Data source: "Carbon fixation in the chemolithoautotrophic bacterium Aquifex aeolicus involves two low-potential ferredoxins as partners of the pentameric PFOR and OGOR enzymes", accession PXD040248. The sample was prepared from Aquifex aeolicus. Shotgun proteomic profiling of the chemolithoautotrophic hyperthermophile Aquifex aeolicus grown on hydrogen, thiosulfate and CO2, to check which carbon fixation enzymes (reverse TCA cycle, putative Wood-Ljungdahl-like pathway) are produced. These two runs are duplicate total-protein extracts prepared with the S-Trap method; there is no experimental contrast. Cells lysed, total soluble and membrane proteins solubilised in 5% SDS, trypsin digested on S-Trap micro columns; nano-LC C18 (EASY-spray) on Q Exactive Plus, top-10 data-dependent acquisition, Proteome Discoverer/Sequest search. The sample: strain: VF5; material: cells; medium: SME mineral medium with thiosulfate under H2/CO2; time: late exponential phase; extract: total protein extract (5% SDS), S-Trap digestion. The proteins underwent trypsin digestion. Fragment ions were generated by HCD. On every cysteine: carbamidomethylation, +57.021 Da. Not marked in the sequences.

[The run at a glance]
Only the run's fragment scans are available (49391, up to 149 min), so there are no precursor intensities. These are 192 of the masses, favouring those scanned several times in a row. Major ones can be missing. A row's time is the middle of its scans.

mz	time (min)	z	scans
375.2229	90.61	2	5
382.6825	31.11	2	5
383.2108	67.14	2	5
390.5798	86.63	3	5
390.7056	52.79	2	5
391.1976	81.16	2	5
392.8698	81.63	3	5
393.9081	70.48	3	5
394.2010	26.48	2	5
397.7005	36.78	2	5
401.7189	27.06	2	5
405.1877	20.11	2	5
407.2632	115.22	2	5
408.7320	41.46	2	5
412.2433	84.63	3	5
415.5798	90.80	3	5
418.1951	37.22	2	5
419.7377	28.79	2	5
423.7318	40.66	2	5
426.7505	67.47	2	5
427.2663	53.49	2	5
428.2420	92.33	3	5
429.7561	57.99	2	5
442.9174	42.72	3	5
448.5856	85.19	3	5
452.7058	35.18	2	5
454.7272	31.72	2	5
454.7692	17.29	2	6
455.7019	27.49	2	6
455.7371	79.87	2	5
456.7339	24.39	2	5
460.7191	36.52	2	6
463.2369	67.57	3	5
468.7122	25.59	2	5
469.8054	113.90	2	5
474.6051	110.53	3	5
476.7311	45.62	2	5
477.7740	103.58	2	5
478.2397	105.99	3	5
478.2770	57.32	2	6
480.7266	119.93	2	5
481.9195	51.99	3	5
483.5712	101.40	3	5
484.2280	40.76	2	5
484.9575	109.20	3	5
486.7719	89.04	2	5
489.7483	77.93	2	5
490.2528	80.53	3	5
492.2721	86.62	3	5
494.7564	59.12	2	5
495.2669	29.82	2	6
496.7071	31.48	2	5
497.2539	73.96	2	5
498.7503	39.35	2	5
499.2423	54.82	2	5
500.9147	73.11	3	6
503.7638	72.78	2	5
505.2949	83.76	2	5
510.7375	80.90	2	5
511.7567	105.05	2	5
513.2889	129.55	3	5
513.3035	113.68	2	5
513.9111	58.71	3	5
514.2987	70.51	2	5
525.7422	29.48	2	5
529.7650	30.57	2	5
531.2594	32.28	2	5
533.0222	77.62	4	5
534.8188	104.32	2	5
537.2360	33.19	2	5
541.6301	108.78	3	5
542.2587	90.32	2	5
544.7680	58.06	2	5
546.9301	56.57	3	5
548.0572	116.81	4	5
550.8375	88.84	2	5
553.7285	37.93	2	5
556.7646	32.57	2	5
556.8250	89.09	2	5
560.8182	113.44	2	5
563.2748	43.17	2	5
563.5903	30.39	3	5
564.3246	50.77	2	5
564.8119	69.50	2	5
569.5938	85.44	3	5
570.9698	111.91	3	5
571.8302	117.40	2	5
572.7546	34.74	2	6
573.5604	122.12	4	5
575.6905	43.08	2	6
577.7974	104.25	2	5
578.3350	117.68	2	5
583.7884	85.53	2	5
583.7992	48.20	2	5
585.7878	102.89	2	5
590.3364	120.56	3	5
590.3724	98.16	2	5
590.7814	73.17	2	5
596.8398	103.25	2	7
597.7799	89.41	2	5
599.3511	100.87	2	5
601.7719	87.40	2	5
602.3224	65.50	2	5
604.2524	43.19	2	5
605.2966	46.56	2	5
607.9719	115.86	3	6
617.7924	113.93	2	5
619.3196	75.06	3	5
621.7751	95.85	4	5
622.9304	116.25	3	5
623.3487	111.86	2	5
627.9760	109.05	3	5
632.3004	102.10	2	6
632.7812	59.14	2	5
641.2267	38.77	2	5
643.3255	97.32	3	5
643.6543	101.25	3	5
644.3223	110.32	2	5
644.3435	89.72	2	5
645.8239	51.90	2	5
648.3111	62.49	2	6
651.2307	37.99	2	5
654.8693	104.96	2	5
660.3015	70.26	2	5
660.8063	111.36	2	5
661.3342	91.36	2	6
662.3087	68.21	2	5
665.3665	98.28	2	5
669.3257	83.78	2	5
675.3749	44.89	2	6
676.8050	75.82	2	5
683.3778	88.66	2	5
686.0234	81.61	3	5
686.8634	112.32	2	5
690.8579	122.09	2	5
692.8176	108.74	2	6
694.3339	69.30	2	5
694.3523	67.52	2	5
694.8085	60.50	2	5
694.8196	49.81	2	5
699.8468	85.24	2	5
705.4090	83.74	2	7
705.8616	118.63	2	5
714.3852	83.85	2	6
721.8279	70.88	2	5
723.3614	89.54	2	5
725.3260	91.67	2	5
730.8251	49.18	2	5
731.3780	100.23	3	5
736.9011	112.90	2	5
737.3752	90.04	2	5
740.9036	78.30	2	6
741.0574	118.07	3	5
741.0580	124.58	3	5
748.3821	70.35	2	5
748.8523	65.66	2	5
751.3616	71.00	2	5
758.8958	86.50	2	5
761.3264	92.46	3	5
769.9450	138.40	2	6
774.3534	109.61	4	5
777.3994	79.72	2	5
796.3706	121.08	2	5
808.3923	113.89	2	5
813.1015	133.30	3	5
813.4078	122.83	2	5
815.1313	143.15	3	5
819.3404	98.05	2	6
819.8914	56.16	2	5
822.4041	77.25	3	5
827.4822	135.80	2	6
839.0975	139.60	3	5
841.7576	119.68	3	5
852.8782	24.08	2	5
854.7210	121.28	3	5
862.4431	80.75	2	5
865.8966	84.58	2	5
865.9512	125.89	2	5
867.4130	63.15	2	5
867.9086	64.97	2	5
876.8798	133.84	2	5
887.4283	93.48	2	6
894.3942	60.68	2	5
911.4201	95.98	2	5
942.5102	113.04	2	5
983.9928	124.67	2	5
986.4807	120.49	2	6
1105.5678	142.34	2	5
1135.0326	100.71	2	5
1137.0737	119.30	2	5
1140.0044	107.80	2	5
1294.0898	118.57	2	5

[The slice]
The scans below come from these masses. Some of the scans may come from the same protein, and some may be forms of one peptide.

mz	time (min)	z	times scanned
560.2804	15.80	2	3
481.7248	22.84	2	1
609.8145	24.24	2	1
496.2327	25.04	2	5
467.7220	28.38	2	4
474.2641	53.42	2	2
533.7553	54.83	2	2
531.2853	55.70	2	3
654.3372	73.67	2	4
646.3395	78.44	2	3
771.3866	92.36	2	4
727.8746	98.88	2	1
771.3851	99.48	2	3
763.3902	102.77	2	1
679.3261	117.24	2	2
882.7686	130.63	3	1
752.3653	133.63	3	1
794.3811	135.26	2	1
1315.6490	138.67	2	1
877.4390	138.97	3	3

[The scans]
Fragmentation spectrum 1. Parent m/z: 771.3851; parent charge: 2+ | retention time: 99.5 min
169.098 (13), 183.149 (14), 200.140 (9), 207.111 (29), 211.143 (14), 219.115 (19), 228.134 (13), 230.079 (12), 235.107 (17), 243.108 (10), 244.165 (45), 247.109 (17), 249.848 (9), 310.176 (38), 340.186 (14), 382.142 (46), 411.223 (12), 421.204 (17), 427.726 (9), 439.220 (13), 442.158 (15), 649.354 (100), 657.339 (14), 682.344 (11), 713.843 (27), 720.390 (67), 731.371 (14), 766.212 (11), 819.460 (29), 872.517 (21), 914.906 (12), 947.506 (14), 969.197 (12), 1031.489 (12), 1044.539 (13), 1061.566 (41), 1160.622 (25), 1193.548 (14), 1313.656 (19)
Peak identities:
y2 +YK 310.18
y3 +E 439.22
y5 +PI 649.35
y6 +A 720.39
y7 +V 819.46
y9 +NQ 1061.57
y10 +V 1160.62
b2 +AY 235.11
b3 +M[+15.9949] 382.14
y3-H2O 421.20
y9-NH3 1044.54
a2 207.11
internal-AP 169.10
internal-PI-CO 183.15
internal-QV-CO 200.14
internal-PI 211.14
internal-M[+15.9949]V-CO 219.12
internal-QV 228.13
internal-NQ 243.11
internal-M[+15.9949]V 247.11
internal-PIE 340.19
internal-APIE 411.22
Possible peptides:
#1 AYM[+15.9949]VNQVAPIEYK (confidence 99%)
Protein: OsmC family peroxiredoxin (aq_1515, O67481)

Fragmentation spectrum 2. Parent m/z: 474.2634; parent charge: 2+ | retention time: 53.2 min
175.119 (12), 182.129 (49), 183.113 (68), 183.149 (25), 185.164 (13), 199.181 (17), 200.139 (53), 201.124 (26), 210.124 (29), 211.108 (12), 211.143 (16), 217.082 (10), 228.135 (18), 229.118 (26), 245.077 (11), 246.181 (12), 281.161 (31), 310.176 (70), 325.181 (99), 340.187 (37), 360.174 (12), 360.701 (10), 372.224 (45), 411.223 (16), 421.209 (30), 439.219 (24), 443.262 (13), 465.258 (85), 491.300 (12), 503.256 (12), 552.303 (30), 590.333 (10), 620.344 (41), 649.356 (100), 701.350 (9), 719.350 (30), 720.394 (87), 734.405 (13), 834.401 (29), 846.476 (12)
Relative to scan 1, the neutral mass is about 594.24 Da lighter. Recurring here: scan 1's y2, y3, y5 and y6.
Peak identities:
y2 +YK 310.18
y3 +E 439.22
y4 +I 552.30
y5 +P 649.36
y5++ 325.18
y6 +A 720.39
y6++ 360.70
b2 +QV 228.14
y3-H2O 421.21
b2-H2O 210.12
b2-NH3 211.11
b3-H2O 281.16
b5-H2O 491.30
b6-H2O 620.34
a2 200.14
p-H2O++ 465.26
internal-PI-CO 183.15
internal-PI 211.14
internal-PIE 340.19
internal-APIE 411.22
Possible peptides:
#1 QVAPIEYK (confidence 99%)
Protein: OsmC family peroxiredoxin (aq_1515, O67481)

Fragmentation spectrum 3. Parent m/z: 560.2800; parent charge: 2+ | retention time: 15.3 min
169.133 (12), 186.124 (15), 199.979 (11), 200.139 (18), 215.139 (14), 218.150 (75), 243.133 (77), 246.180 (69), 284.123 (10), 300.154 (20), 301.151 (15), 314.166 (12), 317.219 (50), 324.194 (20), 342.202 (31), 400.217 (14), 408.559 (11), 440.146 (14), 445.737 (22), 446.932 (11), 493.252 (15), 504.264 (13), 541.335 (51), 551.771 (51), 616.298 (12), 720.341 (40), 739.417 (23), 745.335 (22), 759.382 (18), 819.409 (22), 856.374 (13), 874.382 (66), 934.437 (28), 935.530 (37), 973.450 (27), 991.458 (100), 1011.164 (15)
Peak identities:
y2 +VK 246.18
y4 +EE 504.26
y6 +SE 720.34
y7 +V 819.41
y8 +D 934.44
y9 +G 991.46
b2 +KG 186.12
b3 +D 301.15
b4 +V 400.22
b6 +SE 616.30
b7 +E 745.34
b8 +E 874.38
b9 +V 973.45
b3-NH3 284.12
b8-H2O 856.37
p-NH3++ 551.77
Possible peptides:
#1 KGDVSEEEVK (confidence 99%)
Protein: OsmC family peroxiredoxin (aq_1515, O67481)

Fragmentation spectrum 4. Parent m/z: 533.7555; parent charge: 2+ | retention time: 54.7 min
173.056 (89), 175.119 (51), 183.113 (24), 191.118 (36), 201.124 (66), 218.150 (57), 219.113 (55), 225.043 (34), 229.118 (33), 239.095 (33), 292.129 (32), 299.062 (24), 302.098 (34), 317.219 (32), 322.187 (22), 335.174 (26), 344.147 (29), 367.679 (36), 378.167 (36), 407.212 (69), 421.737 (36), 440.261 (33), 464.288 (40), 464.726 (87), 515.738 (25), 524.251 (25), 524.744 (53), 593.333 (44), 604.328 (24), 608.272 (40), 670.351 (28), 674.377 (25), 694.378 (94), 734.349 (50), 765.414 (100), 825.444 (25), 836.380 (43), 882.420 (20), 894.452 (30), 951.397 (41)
Peak identities: no assignments
Possible peptides: not identified

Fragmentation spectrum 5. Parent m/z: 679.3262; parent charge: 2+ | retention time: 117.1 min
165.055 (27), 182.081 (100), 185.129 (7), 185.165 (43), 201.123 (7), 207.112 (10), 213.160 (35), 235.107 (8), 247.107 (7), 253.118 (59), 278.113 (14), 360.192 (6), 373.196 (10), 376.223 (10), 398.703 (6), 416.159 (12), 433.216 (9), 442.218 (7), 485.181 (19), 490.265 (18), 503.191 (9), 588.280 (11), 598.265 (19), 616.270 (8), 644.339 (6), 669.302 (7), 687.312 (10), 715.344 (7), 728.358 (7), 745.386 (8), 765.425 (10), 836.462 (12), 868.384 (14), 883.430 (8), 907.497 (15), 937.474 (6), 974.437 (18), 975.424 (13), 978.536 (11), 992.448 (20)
Peak identities:
y1 +Y 182.08
y2 +A 253.12
y8 868.38
b2 +VI 213.16
b3 +Y 376.22
b4 +N 490.27
b6 +PG 644.34
b7 +T 745.39
b9 +CS 992.45
y2-H2O 235.11
b7-NH3 728.36
b9-H2O 974.44
b9-NH3 975.42
a2 185.17
internal-IA 185.13
internal-SI 201.12
internal-YN 278.11
internal-PGTC 416.16
internal-PGTCS 503.19
Possible peptides:
#1 VIYNPGTCSIAY (confidence 99%)
Protein: OsmC family peroxiredoxin (aq_1515, O67481)

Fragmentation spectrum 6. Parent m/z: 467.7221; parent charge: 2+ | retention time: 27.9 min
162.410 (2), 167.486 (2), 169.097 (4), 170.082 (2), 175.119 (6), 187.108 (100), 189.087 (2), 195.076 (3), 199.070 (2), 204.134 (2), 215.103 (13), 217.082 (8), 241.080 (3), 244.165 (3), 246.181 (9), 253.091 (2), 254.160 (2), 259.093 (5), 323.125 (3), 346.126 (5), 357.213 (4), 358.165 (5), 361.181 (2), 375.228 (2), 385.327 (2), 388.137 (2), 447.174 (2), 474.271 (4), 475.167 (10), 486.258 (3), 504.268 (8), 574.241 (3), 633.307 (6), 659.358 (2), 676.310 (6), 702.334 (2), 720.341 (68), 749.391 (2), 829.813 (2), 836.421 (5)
Relative to scan 3, the neutral mass is about 185.12 Da lighter. Recurring here: scan 3's y2, y4 and y6. Moved by the same mass: that scan's b4 to 215.10 (b2 here).
Peak identities:
y2 +VK 246.18
y3 +E 375.23
y4 +E 504.27
y5 +E 633.31
y6 +S 720.34
b2 +DV 215.10
y3-H2O 357.21
y4-H2O 486.26
y6-H2O 702.33
a2 187.11
internal-SE-CO 189.09
internal-SE-H2O 199.07
internal-SE 217.08
internal-EE-H2O 241.08
internal-EE 259.09
internal-SEE 346.13
internal-EEE 388.14
internal-SEEE 475.17
Possible peptides:
#1 DVSEEEVK (confidence 99%)
Protein: OsmC family peroxiredoxin (aq_1515, O67481)

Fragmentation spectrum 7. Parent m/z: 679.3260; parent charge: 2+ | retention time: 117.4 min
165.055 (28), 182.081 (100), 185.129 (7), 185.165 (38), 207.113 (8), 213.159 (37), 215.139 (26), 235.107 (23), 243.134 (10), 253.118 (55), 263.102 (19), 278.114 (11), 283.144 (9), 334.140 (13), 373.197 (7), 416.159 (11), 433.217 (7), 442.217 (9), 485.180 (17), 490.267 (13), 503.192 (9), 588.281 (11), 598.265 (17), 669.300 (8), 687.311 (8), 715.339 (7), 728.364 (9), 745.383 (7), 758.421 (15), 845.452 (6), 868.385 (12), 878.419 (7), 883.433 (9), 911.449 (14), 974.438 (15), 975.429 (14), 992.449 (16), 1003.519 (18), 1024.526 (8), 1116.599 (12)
Same precursor as scan 5 and at about the same time. Recurring here: that scan's b2, b4, b7, b9, y1, y2 and y8.
Peak identities:
y1 +Y 182.08
y2 +A 253.12
y8 868.39
b2 +VI 213.16
b4 +YN 490.27
b7 +PGT 745.38
b9 +CS 992.45
y2-H2O 235.11
b7-NH3 728.36
b9-H2O 974.44
b9-NH3 975.43
a2 185.17
internal-IA 185.13
internal-YN 278.11
internal-PGTC 416.16
internal-PGTCS 503.19
Possible peptides:
#1 VIYNPGTCSIAY (confidence 99%)
Protein: OsmC family peroxiredoxin (aq_1515, O67481)

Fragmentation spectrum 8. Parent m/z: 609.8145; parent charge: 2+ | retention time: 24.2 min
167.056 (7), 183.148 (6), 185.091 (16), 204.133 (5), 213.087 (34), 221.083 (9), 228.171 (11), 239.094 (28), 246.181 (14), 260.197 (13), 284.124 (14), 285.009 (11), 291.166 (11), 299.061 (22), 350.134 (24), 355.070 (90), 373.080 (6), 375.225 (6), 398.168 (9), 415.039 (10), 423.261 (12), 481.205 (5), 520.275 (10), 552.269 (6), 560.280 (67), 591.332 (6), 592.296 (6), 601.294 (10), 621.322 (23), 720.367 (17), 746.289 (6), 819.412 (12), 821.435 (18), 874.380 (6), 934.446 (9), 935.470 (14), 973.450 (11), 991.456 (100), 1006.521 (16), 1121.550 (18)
Relative to scan 3, the neutral mass is about 99.07 Da heavier. The peaks in common include that scan's y2, y7, y8 and y9. Shifted by that mass: that scan's b8 to 973.45 (b9 here).
Peak identities:
y2 +VK 246.18
y3 +E 375.23
y7 819.41
y8 +D 934.45
y9 +G 991.46
y10++ +K 560.28
b2 +VK 228.17
b9 973.45
p-NH3++ 601.29
Possible peptides:
#1 VKGDVSEEEVK (confidence 99%)
Protein: OsmC family peroxiredoxin (aq_1515, O67481)

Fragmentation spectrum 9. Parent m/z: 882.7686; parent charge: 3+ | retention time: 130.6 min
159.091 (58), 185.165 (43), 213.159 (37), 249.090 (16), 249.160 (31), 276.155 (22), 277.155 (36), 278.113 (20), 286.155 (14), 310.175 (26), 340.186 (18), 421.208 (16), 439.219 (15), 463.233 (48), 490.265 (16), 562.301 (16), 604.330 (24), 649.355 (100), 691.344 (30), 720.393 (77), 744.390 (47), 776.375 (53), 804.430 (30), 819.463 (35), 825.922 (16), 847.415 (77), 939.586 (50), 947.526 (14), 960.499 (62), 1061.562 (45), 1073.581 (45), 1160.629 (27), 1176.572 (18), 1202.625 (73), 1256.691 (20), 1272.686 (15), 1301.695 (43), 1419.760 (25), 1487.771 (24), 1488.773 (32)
Compared with scan 1, the neutral mass is about 1104.53 Da heavier. The peaks in common include scan 1's y2, y3, y5, y6, y7, y9 and y10.
Peak identities:
y2 +YK 310.18
y3 +E 439.22
y5 +PI 649.36
y6 +A 720.39
y7 +V 819.46
y8 +Q 947.53
y9 +N 1061.56
y10 +V 1160.63
b2 +VI 213.16
b4 +YN 490.27
b11 1176.57
y3-H2O 421.21
a2 185.17
internal-PIE 340.19
Possible peptides:
#1 VIYNPGTCSIAYM[+15.9949]VNQVAPIEYK (confidence 99%)
Protein: OsmC family peroxiredoxin (aq_1515, O67481)

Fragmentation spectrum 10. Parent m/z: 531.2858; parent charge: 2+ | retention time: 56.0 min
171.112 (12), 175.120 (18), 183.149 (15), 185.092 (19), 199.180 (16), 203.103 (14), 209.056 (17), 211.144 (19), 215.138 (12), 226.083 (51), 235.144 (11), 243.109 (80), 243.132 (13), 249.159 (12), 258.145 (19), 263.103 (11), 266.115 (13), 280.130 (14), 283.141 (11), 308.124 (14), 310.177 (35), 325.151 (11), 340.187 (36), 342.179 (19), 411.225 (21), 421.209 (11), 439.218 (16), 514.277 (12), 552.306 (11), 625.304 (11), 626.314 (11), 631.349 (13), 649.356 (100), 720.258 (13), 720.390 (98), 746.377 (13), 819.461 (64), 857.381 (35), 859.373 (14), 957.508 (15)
Relative to scan 2, the neutral mass is about 114.04 Da heavier. Shared peaks include that scan's y2, y3, y4, y5 and y6. Moved by the same mass: scan 2's b2 to 342.18 (b3 here).
Peak identities:
y2 +YK 310.18
y3 +E 439.22
y4 +I 552.31
y5 +P 649.36
y6 +A 720.39
y7 +V 819.46
b2 +NQ 243.11
b3 +V 342.18
y3-H2O 421.21
y5-H2O 631.35
b2-NH3 226.08
b3-NH3 325.15
internal-VA 171.11
internal-PI-CO 183.15
internal-PI 211.14
internal-IE-CO 215.14
internal-IE 243.13
internal-PIE 340.19
internal-APIE 411.23
Possible peptides:
#1 NQVAPIEYK (confidence 99%)
Protein: OsmC family peroxiredoxin (aq_1515, O67481)

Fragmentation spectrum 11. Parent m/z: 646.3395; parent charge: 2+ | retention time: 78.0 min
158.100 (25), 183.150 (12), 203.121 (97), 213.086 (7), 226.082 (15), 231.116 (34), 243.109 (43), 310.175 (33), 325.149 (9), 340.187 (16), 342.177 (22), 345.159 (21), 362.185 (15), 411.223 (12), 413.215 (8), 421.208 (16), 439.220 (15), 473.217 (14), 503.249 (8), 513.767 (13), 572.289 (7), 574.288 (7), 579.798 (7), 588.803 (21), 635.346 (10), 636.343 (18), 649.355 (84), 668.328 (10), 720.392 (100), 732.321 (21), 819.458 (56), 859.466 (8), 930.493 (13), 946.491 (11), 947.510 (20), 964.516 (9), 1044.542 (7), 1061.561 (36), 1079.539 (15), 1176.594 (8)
Relative to scan 10, this peptide measures about 230.11 Da heavier. Shared peaks include that scan's y2, y3, y5, y6 and y7. Shifted by that mass: that scan's b2 to 473.22 (b4 here), b3 to 572.29 (b5 here).
Peak identities:
y2 +YK 310.18
y3 +E 439.22
y5 +PI 649.36
y6 +A 720.39
y7 +V 819.46
y8 +Q 947.51
y9 +N 1061.56
b2 +MV 231.12
b3 +N 345.16
b4 +Q 473.22
b5 +V 572.29
y3-H2O 421.21
y8-NH3 930.49
y9-NH3 1044.54
a2 203.12
internal-NQ 243.11
internal-PIE 340.19
internal-VNQ 342.18
internal-APIE 411.22
internal-NQVA 413.22
internal-PIEY 503.25
Possible peptides:
#1 MVNQVAPIEYK (confidence 99%)
Protein: OsmC family peroxiredoxin (aq_1515, O67481)

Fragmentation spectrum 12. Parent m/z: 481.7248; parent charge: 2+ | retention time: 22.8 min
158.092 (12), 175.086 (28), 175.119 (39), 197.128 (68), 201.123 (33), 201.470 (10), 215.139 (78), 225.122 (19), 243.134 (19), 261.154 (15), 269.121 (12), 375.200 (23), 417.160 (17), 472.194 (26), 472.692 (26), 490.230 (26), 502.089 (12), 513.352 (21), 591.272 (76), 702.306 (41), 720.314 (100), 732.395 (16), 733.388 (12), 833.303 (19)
Peak identities:
y1 +R 175.12
y3 +AE 375.20
y4 +D 490.23
y5 +T 591.27
y6 +E 720.31
b2 +EI 243.13
y1-NH3 158.09
y6-H2O 702.31
b2-H2O 225.12
a2 215.14
internal-ETDA 417.16
Possible peptides:
#1 EIETDAER (confidence 99%)
Protein: OsmC family peroxiredoxin (aq_1515, O67481)

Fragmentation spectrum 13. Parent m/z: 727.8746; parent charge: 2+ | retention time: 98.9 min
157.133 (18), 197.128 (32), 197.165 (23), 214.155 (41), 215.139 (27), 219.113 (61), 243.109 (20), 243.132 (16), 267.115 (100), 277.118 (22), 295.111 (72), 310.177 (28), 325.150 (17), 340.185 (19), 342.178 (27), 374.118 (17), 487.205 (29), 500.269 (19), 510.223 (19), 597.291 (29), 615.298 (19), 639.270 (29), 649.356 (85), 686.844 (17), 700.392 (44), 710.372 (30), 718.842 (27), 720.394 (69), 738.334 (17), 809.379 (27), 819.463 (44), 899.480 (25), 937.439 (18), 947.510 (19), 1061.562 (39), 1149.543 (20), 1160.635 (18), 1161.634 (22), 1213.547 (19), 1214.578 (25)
Against scan 11, the neutral mass is about 163.07 Da heavier. Shared peaks include that scan's y2, y5, y6, y7 and y9.
Peak identities:
y2 +YK 310.18
y5 +PIE 649.36
y6 +A 720.39
y7 +V 819.46
y9 +NQ 1061.56
y10 +V 1160.64
b2 +YM 295.11
a2 267.12
internal-PIE 340.19
internal-VNQ 342.18
y10 iso1 1161.63
Possible peptides:
#1 YMVNQVAPIEYK (confidence 99%)
Protein: OsmC family peroxiredoxin (aq_1515, O67481)

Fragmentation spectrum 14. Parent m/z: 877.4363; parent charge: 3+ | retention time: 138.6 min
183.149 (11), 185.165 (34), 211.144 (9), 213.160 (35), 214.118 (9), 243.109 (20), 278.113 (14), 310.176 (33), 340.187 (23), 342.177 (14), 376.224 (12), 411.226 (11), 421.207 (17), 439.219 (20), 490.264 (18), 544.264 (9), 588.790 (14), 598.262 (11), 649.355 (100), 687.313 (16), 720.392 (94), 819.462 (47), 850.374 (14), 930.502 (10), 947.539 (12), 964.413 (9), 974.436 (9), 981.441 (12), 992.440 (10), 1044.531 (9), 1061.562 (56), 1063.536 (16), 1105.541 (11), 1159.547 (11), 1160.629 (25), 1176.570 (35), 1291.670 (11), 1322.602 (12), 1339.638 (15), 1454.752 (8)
Compared with scan 9, the neutral mass is about 16.00 Da lighter. Shared peaks include that scan's b11, y2, y3, y5, y6, y7, y9 and y10.
Peak identities:
y2 +YK 310.18
y3 +E 439.22
y5 +PI 649.36
y6 +A 720.39
y7 +V 819.46
y9 +NQ 1061.56
y10 +V 1160.63
y11 +M 1291.67
b2 +VI 213.16
b3 +Y 376.22
b4 +N 490.26
b10 1105.54
b11 +A 1176.57
b12 +Y 1339.64
y3-H2O 421.21
y8-NH3 930.50
y9-NH3 1044.53
b9-H2O 974.44
b11-NH3 1159.55
b12-NH3 1322.60
a2 185.17
internal-PI-CO 183.15
internal-PI 211.14
internal-VN 214.12
internal-NQ 243.11
internal-YN 278.11
internal-PIE 340.19
internal-VNQ 342.18
internal-APIE 411.23
Possible peptides:
#1 VIYNPGTCSIAYMVNQVAPIEYK (confidence 99%)
Protein: OsmC family peroxiredoxin (aq_1515, O67481)

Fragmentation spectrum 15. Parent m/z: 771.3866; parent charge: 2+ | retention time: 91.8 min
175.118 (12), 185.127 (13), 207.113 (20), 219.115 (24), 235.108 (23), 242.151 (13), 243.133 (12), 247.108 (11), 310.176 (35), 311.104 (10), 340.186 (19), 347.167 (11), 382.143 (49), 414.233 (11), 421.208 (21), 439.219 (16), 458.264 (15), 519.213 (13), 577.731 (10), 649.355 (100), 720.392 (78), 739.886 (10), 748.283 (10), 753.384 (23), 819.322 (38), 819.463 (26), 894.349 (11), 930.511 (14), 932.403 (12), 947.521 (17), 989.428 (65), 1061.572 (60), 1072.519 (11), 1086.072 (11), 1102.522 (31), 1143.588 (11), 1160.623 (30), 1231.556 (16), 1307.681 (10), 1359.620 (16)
Same precursor as scan 1, but 8 min earlier. Shared peaks include that scan's b3, y2, y3, y5, y6, y7, y9 and y10.
Peak identities:
y2 +YK 310.18
y3 +E 439.22
y5 +PI 649.36
y6 +A 720.39
y7 +V 819.46
y8 +Q 947.52
y9 +N 1061.57
y10 +V 1160.62
b2 +AY 235.11
b3 +M[+15.9949] 382.14
y3-H2O 421.21
a2 207.11
internal-IE 243.13
internal-YM[+15.9949] 311.10
internal-PIE 340.19
Possible peptides:
#1 AYM[+15.9949]VNQVAPIEYK (confidence 99%)
Protein: OsmC family peroxiredoxin (aq_1515, O67481)

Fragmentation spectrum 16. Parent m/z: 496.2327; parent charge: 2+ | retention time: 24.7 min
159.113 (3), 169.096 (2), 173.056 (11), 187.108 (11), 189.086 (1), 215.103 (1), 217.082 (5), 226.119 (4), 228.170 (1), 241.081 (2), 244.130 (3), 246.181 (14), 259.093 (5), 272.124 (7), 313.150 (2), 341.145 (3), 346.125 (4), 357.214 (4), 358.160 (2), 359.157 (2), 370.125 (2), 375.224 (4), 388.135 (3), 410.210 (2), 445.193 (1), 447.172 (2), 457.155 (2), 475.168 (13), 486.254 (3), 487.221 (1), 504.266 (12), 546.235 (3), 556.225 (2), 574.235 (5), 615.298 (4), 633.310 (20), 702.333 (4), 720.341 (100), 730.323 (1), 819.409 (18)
Relative to scan 6, the neutral mass is about 57.02 Da heavier. Shared peaks include scan 6's y2, y3, y4, y5 and y6. Moved by the same mass: scan 6's b2 to 272.12 (b3 here).
Peak identities:
y2 +VK 246.18
y3 +E 375.22
y4 +E 504.27
y5 +E 633.31
y6 +S 720.34
y7 +V 819.41
y7++ 410.21
b2 +GD 173.06
b3 +V 272.12
b4 +S 359.16
y2-H2O 228.17
y3-H2O 357.21
y4-H2O 486.25
y5-H2O 615.30
y6-H2O 702.33
b4-H2O 341.15
a3 244.13
internal-VS-CO 159.11
internal-VS-H2O 169.10
internal-VS 187.11
internal-SE-CO 189.09
internal-DV 215.10
internal-SE 217.08
internal-EE-H2O 241.08
internal-EE 259.09
internal-SEE 346.13
internal-EEV 358.16
internal-EEE-H2O 370.13
internal-EEE 388.14
internal-VSEE 445.19
internal-SEEE 475.17
Possible peptides:
#1 GDVSEEEVK (confidence 99%)
Protein: OsmC family peroxiredoxin (aq_1515, O67481)

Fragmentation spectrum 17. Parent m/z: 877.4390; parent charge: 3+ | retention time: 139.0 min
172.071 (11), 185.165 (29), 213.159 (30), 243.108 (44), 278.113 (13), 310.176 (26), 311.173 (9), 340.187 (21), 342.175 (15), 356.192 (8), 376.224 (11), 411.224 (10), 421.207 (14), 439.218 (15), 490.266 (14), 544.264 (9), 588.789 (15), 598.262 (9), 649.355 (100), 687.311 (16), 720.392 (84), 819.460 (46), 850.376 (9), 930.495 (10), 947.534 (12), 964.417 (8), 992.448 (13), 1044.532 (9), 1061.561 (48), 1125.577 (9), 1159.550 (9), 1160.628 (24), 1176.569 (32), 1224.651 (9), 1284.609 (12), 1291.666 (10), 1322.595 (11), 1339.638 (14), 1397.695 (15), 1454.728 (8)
Same precursor as scan 14 and at about the same time. Shared peaks include that scan's y2, y3, y5, y6, y7, y9, y10 and y11.
Peak identities:
y2 +YK 310.18
y3 +E 439.22
y5 +PI 649.36
y6 +A 720.39
y7 +V 819.46
y9 +NQ 1061.56
y10 +V 1160.63
y11 +M 1291.67
y12 +Y 1454.73
b2 +VI 213.16
b3 +Y 376.22
b4 +N 490.27
b9 992.45
b11 +IA 1176.57
b12 +Y 1339.64
y3-H2O 421.21
y8-NH3 930.50
y9-NH3 1044.53
b11-NH3 1159.55
b12-NH3 1322.60
a2 185.17
internal-NQ 243.11
internal-YN 278.11
internal-PIE 340.19
internal-VNQ 342.18
internal-APIE 411.22
Possible peptides:
#1 VIYNPGTCSIAYMVNQVAPIEYK (confidence 99%)
Protein: OsmC family peroxiredoxin (aq_1515, O67481)

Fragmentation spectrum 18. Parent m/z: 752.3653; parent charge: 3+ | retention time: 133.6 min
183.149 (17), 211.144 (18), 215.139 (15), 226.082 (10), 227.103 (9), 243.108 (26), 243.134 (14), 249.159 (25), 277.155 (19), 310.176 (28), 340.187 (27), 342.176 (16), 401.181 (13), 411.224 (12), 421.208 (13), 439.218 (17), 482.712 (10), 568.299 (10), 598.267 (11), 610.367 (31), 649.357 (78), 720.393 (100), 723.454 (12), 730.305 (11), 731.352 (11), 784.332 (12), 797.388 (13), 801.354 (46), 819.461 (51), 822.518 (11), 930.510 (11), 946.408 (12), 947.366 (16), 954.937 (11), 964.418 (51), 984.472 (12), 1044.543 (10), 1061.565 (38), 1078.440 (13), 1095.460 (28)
Against scan 14, the neutral mass is about 375.21 Da lighter. The peaks in common include that scan's y2, y3, y5, y6, y7 and y9. Moved by the same mass: scan 14's b11 to 801.35 (b8 here), b12 to 964.42 (b9 here).
Peak identities:
y2 +YK 310.18
y3 +E 439.22
y5 +PI 649.36
y6 +A 720.39
y7 +V 819.46
y9 +NQ 1061.57
b8 801.35
b9 +Y 964.42
b10 +M 1095.46
y3-H2O 421.21
y9-NH3 1044.54
b8-NH3 784.33
b9-H2O 946.41
b10-NH3 1078.44
internal-PI-CO 183.15
internal-PI 211.14
internal-IE-CO 215.14
internal-NQ 243.11
internal-IE 243.13
internal-PIE 340.19
internal-VNQ 342.18
internal-APIE 411.22
Possible peptides:
#1 NPGTCSIAYMVNQVAPIEYK (confidence 99%)
Protein: OsmC family peroxiredoxin (aq_1515, O67481)

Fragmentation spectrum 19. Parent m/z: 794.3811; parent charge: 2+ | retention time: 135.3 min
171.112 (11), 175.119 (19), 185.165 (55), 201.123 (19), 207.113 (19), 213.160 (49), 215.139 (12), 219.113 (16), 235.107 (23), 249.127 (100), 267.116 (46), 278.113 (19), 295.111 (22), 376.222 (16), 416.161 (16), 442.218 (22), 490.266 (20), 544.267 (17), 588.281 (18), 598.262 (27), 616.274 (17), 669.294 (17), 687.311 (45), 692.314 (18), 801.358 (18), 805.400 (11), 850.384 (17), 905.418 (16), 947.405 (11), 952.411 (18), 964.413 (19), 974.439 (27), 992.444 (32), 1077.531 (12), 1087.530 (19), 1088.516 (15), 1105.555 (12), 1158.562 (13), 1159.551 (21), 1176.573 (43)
Relative to scan 5, this peptide measures about 230.11 Da heavier. The peaks in common include scan 5's b2, b3, b4 and b9.
Peak identities:
y2 +MV 249.13
b2 +VI 213.16
b3 +Y 376.22
b4 +N 490.27
b8 905.42
b9 +S 992.44
b11 +IA 1176.57
b9-H2O 974.44
b10-H2O 1087.53
b10-NH3 1088.52
b11-H2O 1158.56
b11-NH3 1159.55
a2 185.17
internal-SI 201.12
internal-AY-CO 207.11
internal-AY 235.11
internal-YM-CO 267.12
internal-YN 278.11
internal-YM 295.11
internal-PGTC 416.16
internal-PGTCSI 616.27
Possible peptides:
#1 VIYNPGTCSIAYMV (confidence 99%)
Protein: OsmC family peroxiredoxin (aq_1515, O67481)

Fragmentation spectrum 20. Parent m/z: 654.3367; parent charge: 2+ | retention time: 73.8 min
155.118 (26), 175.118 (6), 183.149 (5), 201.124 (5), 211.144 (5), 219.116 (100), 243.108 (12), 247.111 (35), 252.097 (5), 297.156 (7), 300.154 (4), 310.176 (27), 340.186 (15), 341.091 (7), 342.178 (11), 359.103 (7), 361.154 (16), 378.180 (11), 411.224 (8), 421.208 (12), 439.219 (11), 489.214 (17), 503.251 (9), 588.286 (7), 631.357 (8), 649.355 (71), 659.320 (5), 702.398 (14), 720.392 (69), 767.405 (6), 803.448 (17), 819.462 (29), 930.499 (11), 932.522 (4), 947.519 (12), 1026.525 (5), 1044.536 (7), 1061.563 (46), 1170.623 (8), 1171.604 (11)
Against scan 11, the neutral mass is about 15.99 Da heavier. Shared peaks include scan 11's y2, y3, y5, y6, y7, y8 and y9. Shifted by that mass: that scan's b2 to 247.11, b3 to 361.15, b4 to 489.21, b5 to 588.29.
Peak identities:
y2 +YK 310.18
y3 +E 439.22
y5 +PI 649.36
y6 +A 720.39
y7 +V 819.46
y8 +Q 947.52
y9 +N 1061.56
b2 +M[+15.9949]V 247.11
b3 +N 361.15
b4 +Q 489.21
b5 +V 588.29
b6 +A 659.32
y3-H2O 421.21
y8-NH3 930.50
y9-NH3 1044.54
b3-CH4SO 297.16
a2 219.12
internal-PI-CO 183.15
internal-PI 211.14
internal-NQ 243.11
internal-PIE 340.19
internal-VNQ 342.18
internal-APIE 411.22
internal-PIEY 503.25
Possible peptides:
#1 M[+15.9949]VNQVAPIEYK (confidence 99%)
Protein: OsmC family peroxiredoxin (aq_1515, O67481)

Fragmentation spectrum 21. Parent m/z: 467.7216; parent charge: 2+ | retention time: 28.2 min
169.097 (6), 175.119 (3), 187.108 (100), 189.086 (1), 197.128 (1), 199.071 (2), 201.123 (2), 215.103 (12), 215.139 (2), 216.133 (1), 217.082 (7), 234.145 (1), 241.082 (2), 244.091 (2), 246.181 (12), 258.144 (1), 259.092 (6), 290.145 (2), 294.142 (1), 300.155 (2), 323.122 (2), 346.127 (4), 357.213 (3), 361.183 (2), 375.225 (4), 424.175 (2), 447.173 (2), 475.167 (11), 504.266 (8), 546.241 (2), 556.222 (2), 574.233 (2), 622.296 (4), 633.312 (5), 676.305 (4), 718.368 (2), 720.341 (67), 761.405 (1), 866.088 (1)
Same precursor as scan 6 and at about the same time. Shared peaks include scan 6's b2, y2, y3, y4, y5 and y6.
Peak identities:
y2 +VK 246.18
y3 +E 375.23
y4 +E 504.27
y5 +E 633.31
y6 +S 720.34
b2 +DV 215.10
y3-H2O 357.21
a2 187.11
internal-SE-CO 189.09
internal-SE-H2O 199.07
internal-SE 217.08
internal-EE-H2O 241.08
internal-EE 259.09
internal-SEE 346.13
internal-SEEE 475.17
Possible peptides:
#1 DVSEEEVK (confidence 99%)
Protein: OsmC family peroxiredoxin (aq_1515, O67481)

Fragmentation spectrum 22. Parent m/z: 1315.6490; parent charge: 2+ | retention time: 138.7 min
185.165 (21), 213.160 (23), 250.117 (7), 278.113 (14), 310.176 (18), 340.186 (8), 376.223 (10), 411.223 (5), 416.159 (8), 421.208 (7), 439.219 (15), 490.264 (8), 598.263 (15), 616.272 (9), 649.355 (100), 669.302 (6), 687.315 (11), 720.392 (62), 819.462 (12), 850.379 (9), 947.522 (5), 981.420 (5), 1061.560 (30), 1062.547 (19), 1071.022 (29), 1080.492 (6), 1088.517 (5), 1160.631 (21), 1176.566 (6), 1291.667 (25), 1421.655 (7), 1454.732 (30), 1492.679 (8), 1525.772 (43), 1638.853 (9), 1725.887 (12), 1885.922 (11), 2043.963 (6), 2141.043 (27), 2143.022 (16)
Same neutral mass as scan 14, at another charge and at about the same time. Shared peaks include that scan's y2, y3, y5, y6, y7, y9, y10 and y11.
Peak identities:
y2 +YK 310.18
y3 +E 439.22
y5 +PI 649.36
y6 +A 720.39
y7 +V 819.46
y8 +Q 947.52
y9 +N 1061.56
y10 +V 1160.63
y11 +M 1291.67
y12 +Y 1454.73
y13 +A 1525.77
y14 +I 1638.85
y15 +S 1725.89
y16 +C 1885.92
y19 +PGT 2141.04
y19++ 1071.02
b2 +VI 213.16
b3 +Y 376.22
b4 +N 490.26
b11 1176.57
y3-H2O 421.21
b10-NH3 1088.52
a2 185.17
internal-YN-CO 250.12
internal-YN 278.11
internal-PIE 340.19
internal-APIE 411.22
internal-PGTC 416.16
internal-PGTCSI 616.27
Possible peptides:
#1 VIYNPGTCSIAYMVNQVAPIEYK (confidence 99%)
Protein: OsmC family peroxiredoxin (aq_1515, O67481)

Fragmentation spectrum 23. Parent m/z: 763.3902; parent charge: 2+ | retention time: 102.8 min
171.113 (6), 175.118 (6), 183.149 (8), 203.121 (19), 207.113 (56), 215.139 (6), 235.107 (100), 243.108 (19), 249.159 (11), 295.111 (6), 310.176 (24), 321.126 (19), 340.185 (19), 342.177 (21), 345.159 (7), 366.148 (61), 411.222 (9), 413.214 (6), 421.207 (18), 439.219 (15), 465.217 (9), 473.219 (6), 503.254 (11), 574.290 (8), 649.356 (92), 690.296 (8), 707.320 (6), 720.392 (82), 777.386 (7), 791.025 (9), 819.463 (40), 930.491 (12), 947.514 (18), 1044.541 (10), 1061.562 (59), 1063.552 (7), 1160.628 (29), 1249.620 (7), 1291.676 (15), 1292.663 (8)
Relative to scan 1, this peptide measures about 15.99 Da lighter. Shared peaks include scan 1's b2, y2, y3, y5, y6, y7, y9 and y10. Moved by the same mass: that scan's b3 to 366.15.
Peak identities:
y2 +YK 310.18
y3 +E 439.22
y5 +PI 649.36
y6 +A 720.39
y7 +V 819.46
y8 +Q 947.51
y9 +N 1061.56
y10 +V 1160.63
y11 +M 1291.68
b2 +AY 235.11
b3 +M 366.15
b4 +V 465.22
b6 +NQ 707.32
y3-H2O 421.21
y8-NH3 930.49
y9-NH3 1044.54
b6-NH3 690.30
a2 207.11
internal-VA 171.11
internal-NQ 243.11
internal-YM 295.11
internal-PIE 340.19
internal-VNQ 342.18
internal-MVN 345.16
internal-APIE 411.22
internal-NQVA 413.21
internal-MVNQ 473.22
internal-PIEY 503.25
Possible peptides:
#1 AYMVNQVAPIEYK (confidence 99%)
Protein: OsmC family peroxiredoxin (aq_1515, O67481)

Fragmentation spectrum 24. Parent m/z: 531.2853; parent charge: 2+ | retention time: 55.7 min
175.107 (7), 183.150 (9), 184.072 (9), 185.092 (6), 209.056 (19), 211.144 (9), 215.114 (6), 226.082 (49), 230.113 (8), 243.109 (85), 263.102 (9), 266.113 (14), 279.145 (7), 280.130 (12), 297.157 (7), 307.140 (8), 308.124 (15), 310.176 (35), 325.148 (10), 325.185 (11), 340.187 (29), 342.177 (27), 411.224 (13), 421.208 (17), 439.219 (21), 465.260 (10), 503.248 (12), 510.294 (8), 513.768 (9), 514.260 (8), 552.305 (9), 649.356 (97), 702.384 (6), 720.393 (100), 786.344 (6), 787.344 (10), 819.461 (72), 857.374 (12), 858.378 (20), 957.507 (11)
The same precursor as scan 10 and at about the same time. The peaks in common include that scan's b2, b3, y2, y3, y4, y5, y6 and y7.
Peak identities:
y2 +YK 310.18
y3 +E 439.22
y4 +I 552.31
y5 +P 649.36
y5++ 325.19
y6 +A 720.39
y7 +V 819.46
b2 +NQ 243.11
b3 +V 342.18
y3-H2O 421.21
y6-H2O 702.38
y8-H2O++ 465.26
b2-NH3 226.08
b3-NH3 325.15
a2 215.11
internal-PI-CO 183.15
internal-PI 211.14
internal-PIE 340.19
internal-APIE 411.22
internal-PIEY 503.25
Possible peptides:
#1 NQVAPIEYK (confidence 99%)
Protein: OsmC family peroxiredoxin (aq_1515, O67481)

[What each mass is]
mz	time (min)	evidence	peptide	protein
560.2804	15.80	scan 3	KGDVSEEEVK	OsmC family peroxiredoxin (O67481)
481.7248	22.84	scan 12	EIETDAER	OsmC family peroxiredoxin (O67481)
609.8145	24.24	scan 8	VKGDVSEEEVK	OsmC family peroxiredoxin (O67481)
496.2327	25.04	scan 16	GDVSEEEVK	OsmC family peroxiredoxin (O67481)
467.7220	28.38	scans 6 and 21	DVSEEEVK	OsmC family peroxiredoxin (O67481)
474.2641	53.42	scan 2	QVAPIEYK	OsmC family peroxiredoxin (O67481)
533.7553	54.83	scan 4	unknown	-
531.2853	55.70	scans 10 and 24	NQVAPIEYK	OsmC family peroxiredoxin (O67481)
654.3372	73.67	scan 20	M[+15.9949]VNQVAPIEYK	OsmC family peroxiredoxin (O67481)
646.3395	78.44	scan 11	MVNQVAPIEYK	OsmC family peroxiredoxin (O67481)
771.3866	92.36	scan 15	AYM[+15.9949]VNQVAPIEYK	OsmC family peroxiredoxin (O67481)
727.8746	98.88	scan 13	YMVNQVAPIEYK	OsmC family peroxiredoxin (O67481)
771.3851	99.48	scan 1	AYM[+15.9949]VNQVAPIEYK	OsmC family peroxiredoxin (O67481)
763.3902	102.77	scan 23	AYMVNQVAPIEYK	OsmC family peroxiredoxin (O67481)
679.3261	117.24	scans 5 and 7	VIYNPGTCSIAY	OsmC family peroxiredoxin (O67481)
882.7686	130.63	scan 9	VIYNPGTCSIAYM[+15.9949]VNQVAPIEYK	OsmC family peroxiredoxin (O67481)
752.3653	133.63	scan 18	NPGTCSIAYMVNQVAPIEYK	OsmC family peroxiredoxin (O67481)
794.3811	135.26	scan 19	VIYNPGTCSIAYMV	OsmC family peroxiredoxin (O67481)
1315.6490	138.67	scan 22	VIYNPGTCSIAYMVNQVAPIEYK	OsmC family peroxiredoxin (O67481)
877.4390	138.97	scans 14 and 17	VIYNPGTCSIAYMVNQVAPIEYK	OsmC family peroxiredoxin (O67481)

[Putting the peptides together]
- Scans 1, 2, 3, 5, 6, 7, 8, 9, 10, 11, 12, 13, 14, 15, 16, 17, 18, 19, 20, 21, 22, 23 and 24: 14 peptides of OsmC family peroxiredoxin (aq_1515, O67481). These scans cover residues 71-78, 96-106 and 112-134 of its 138 residues.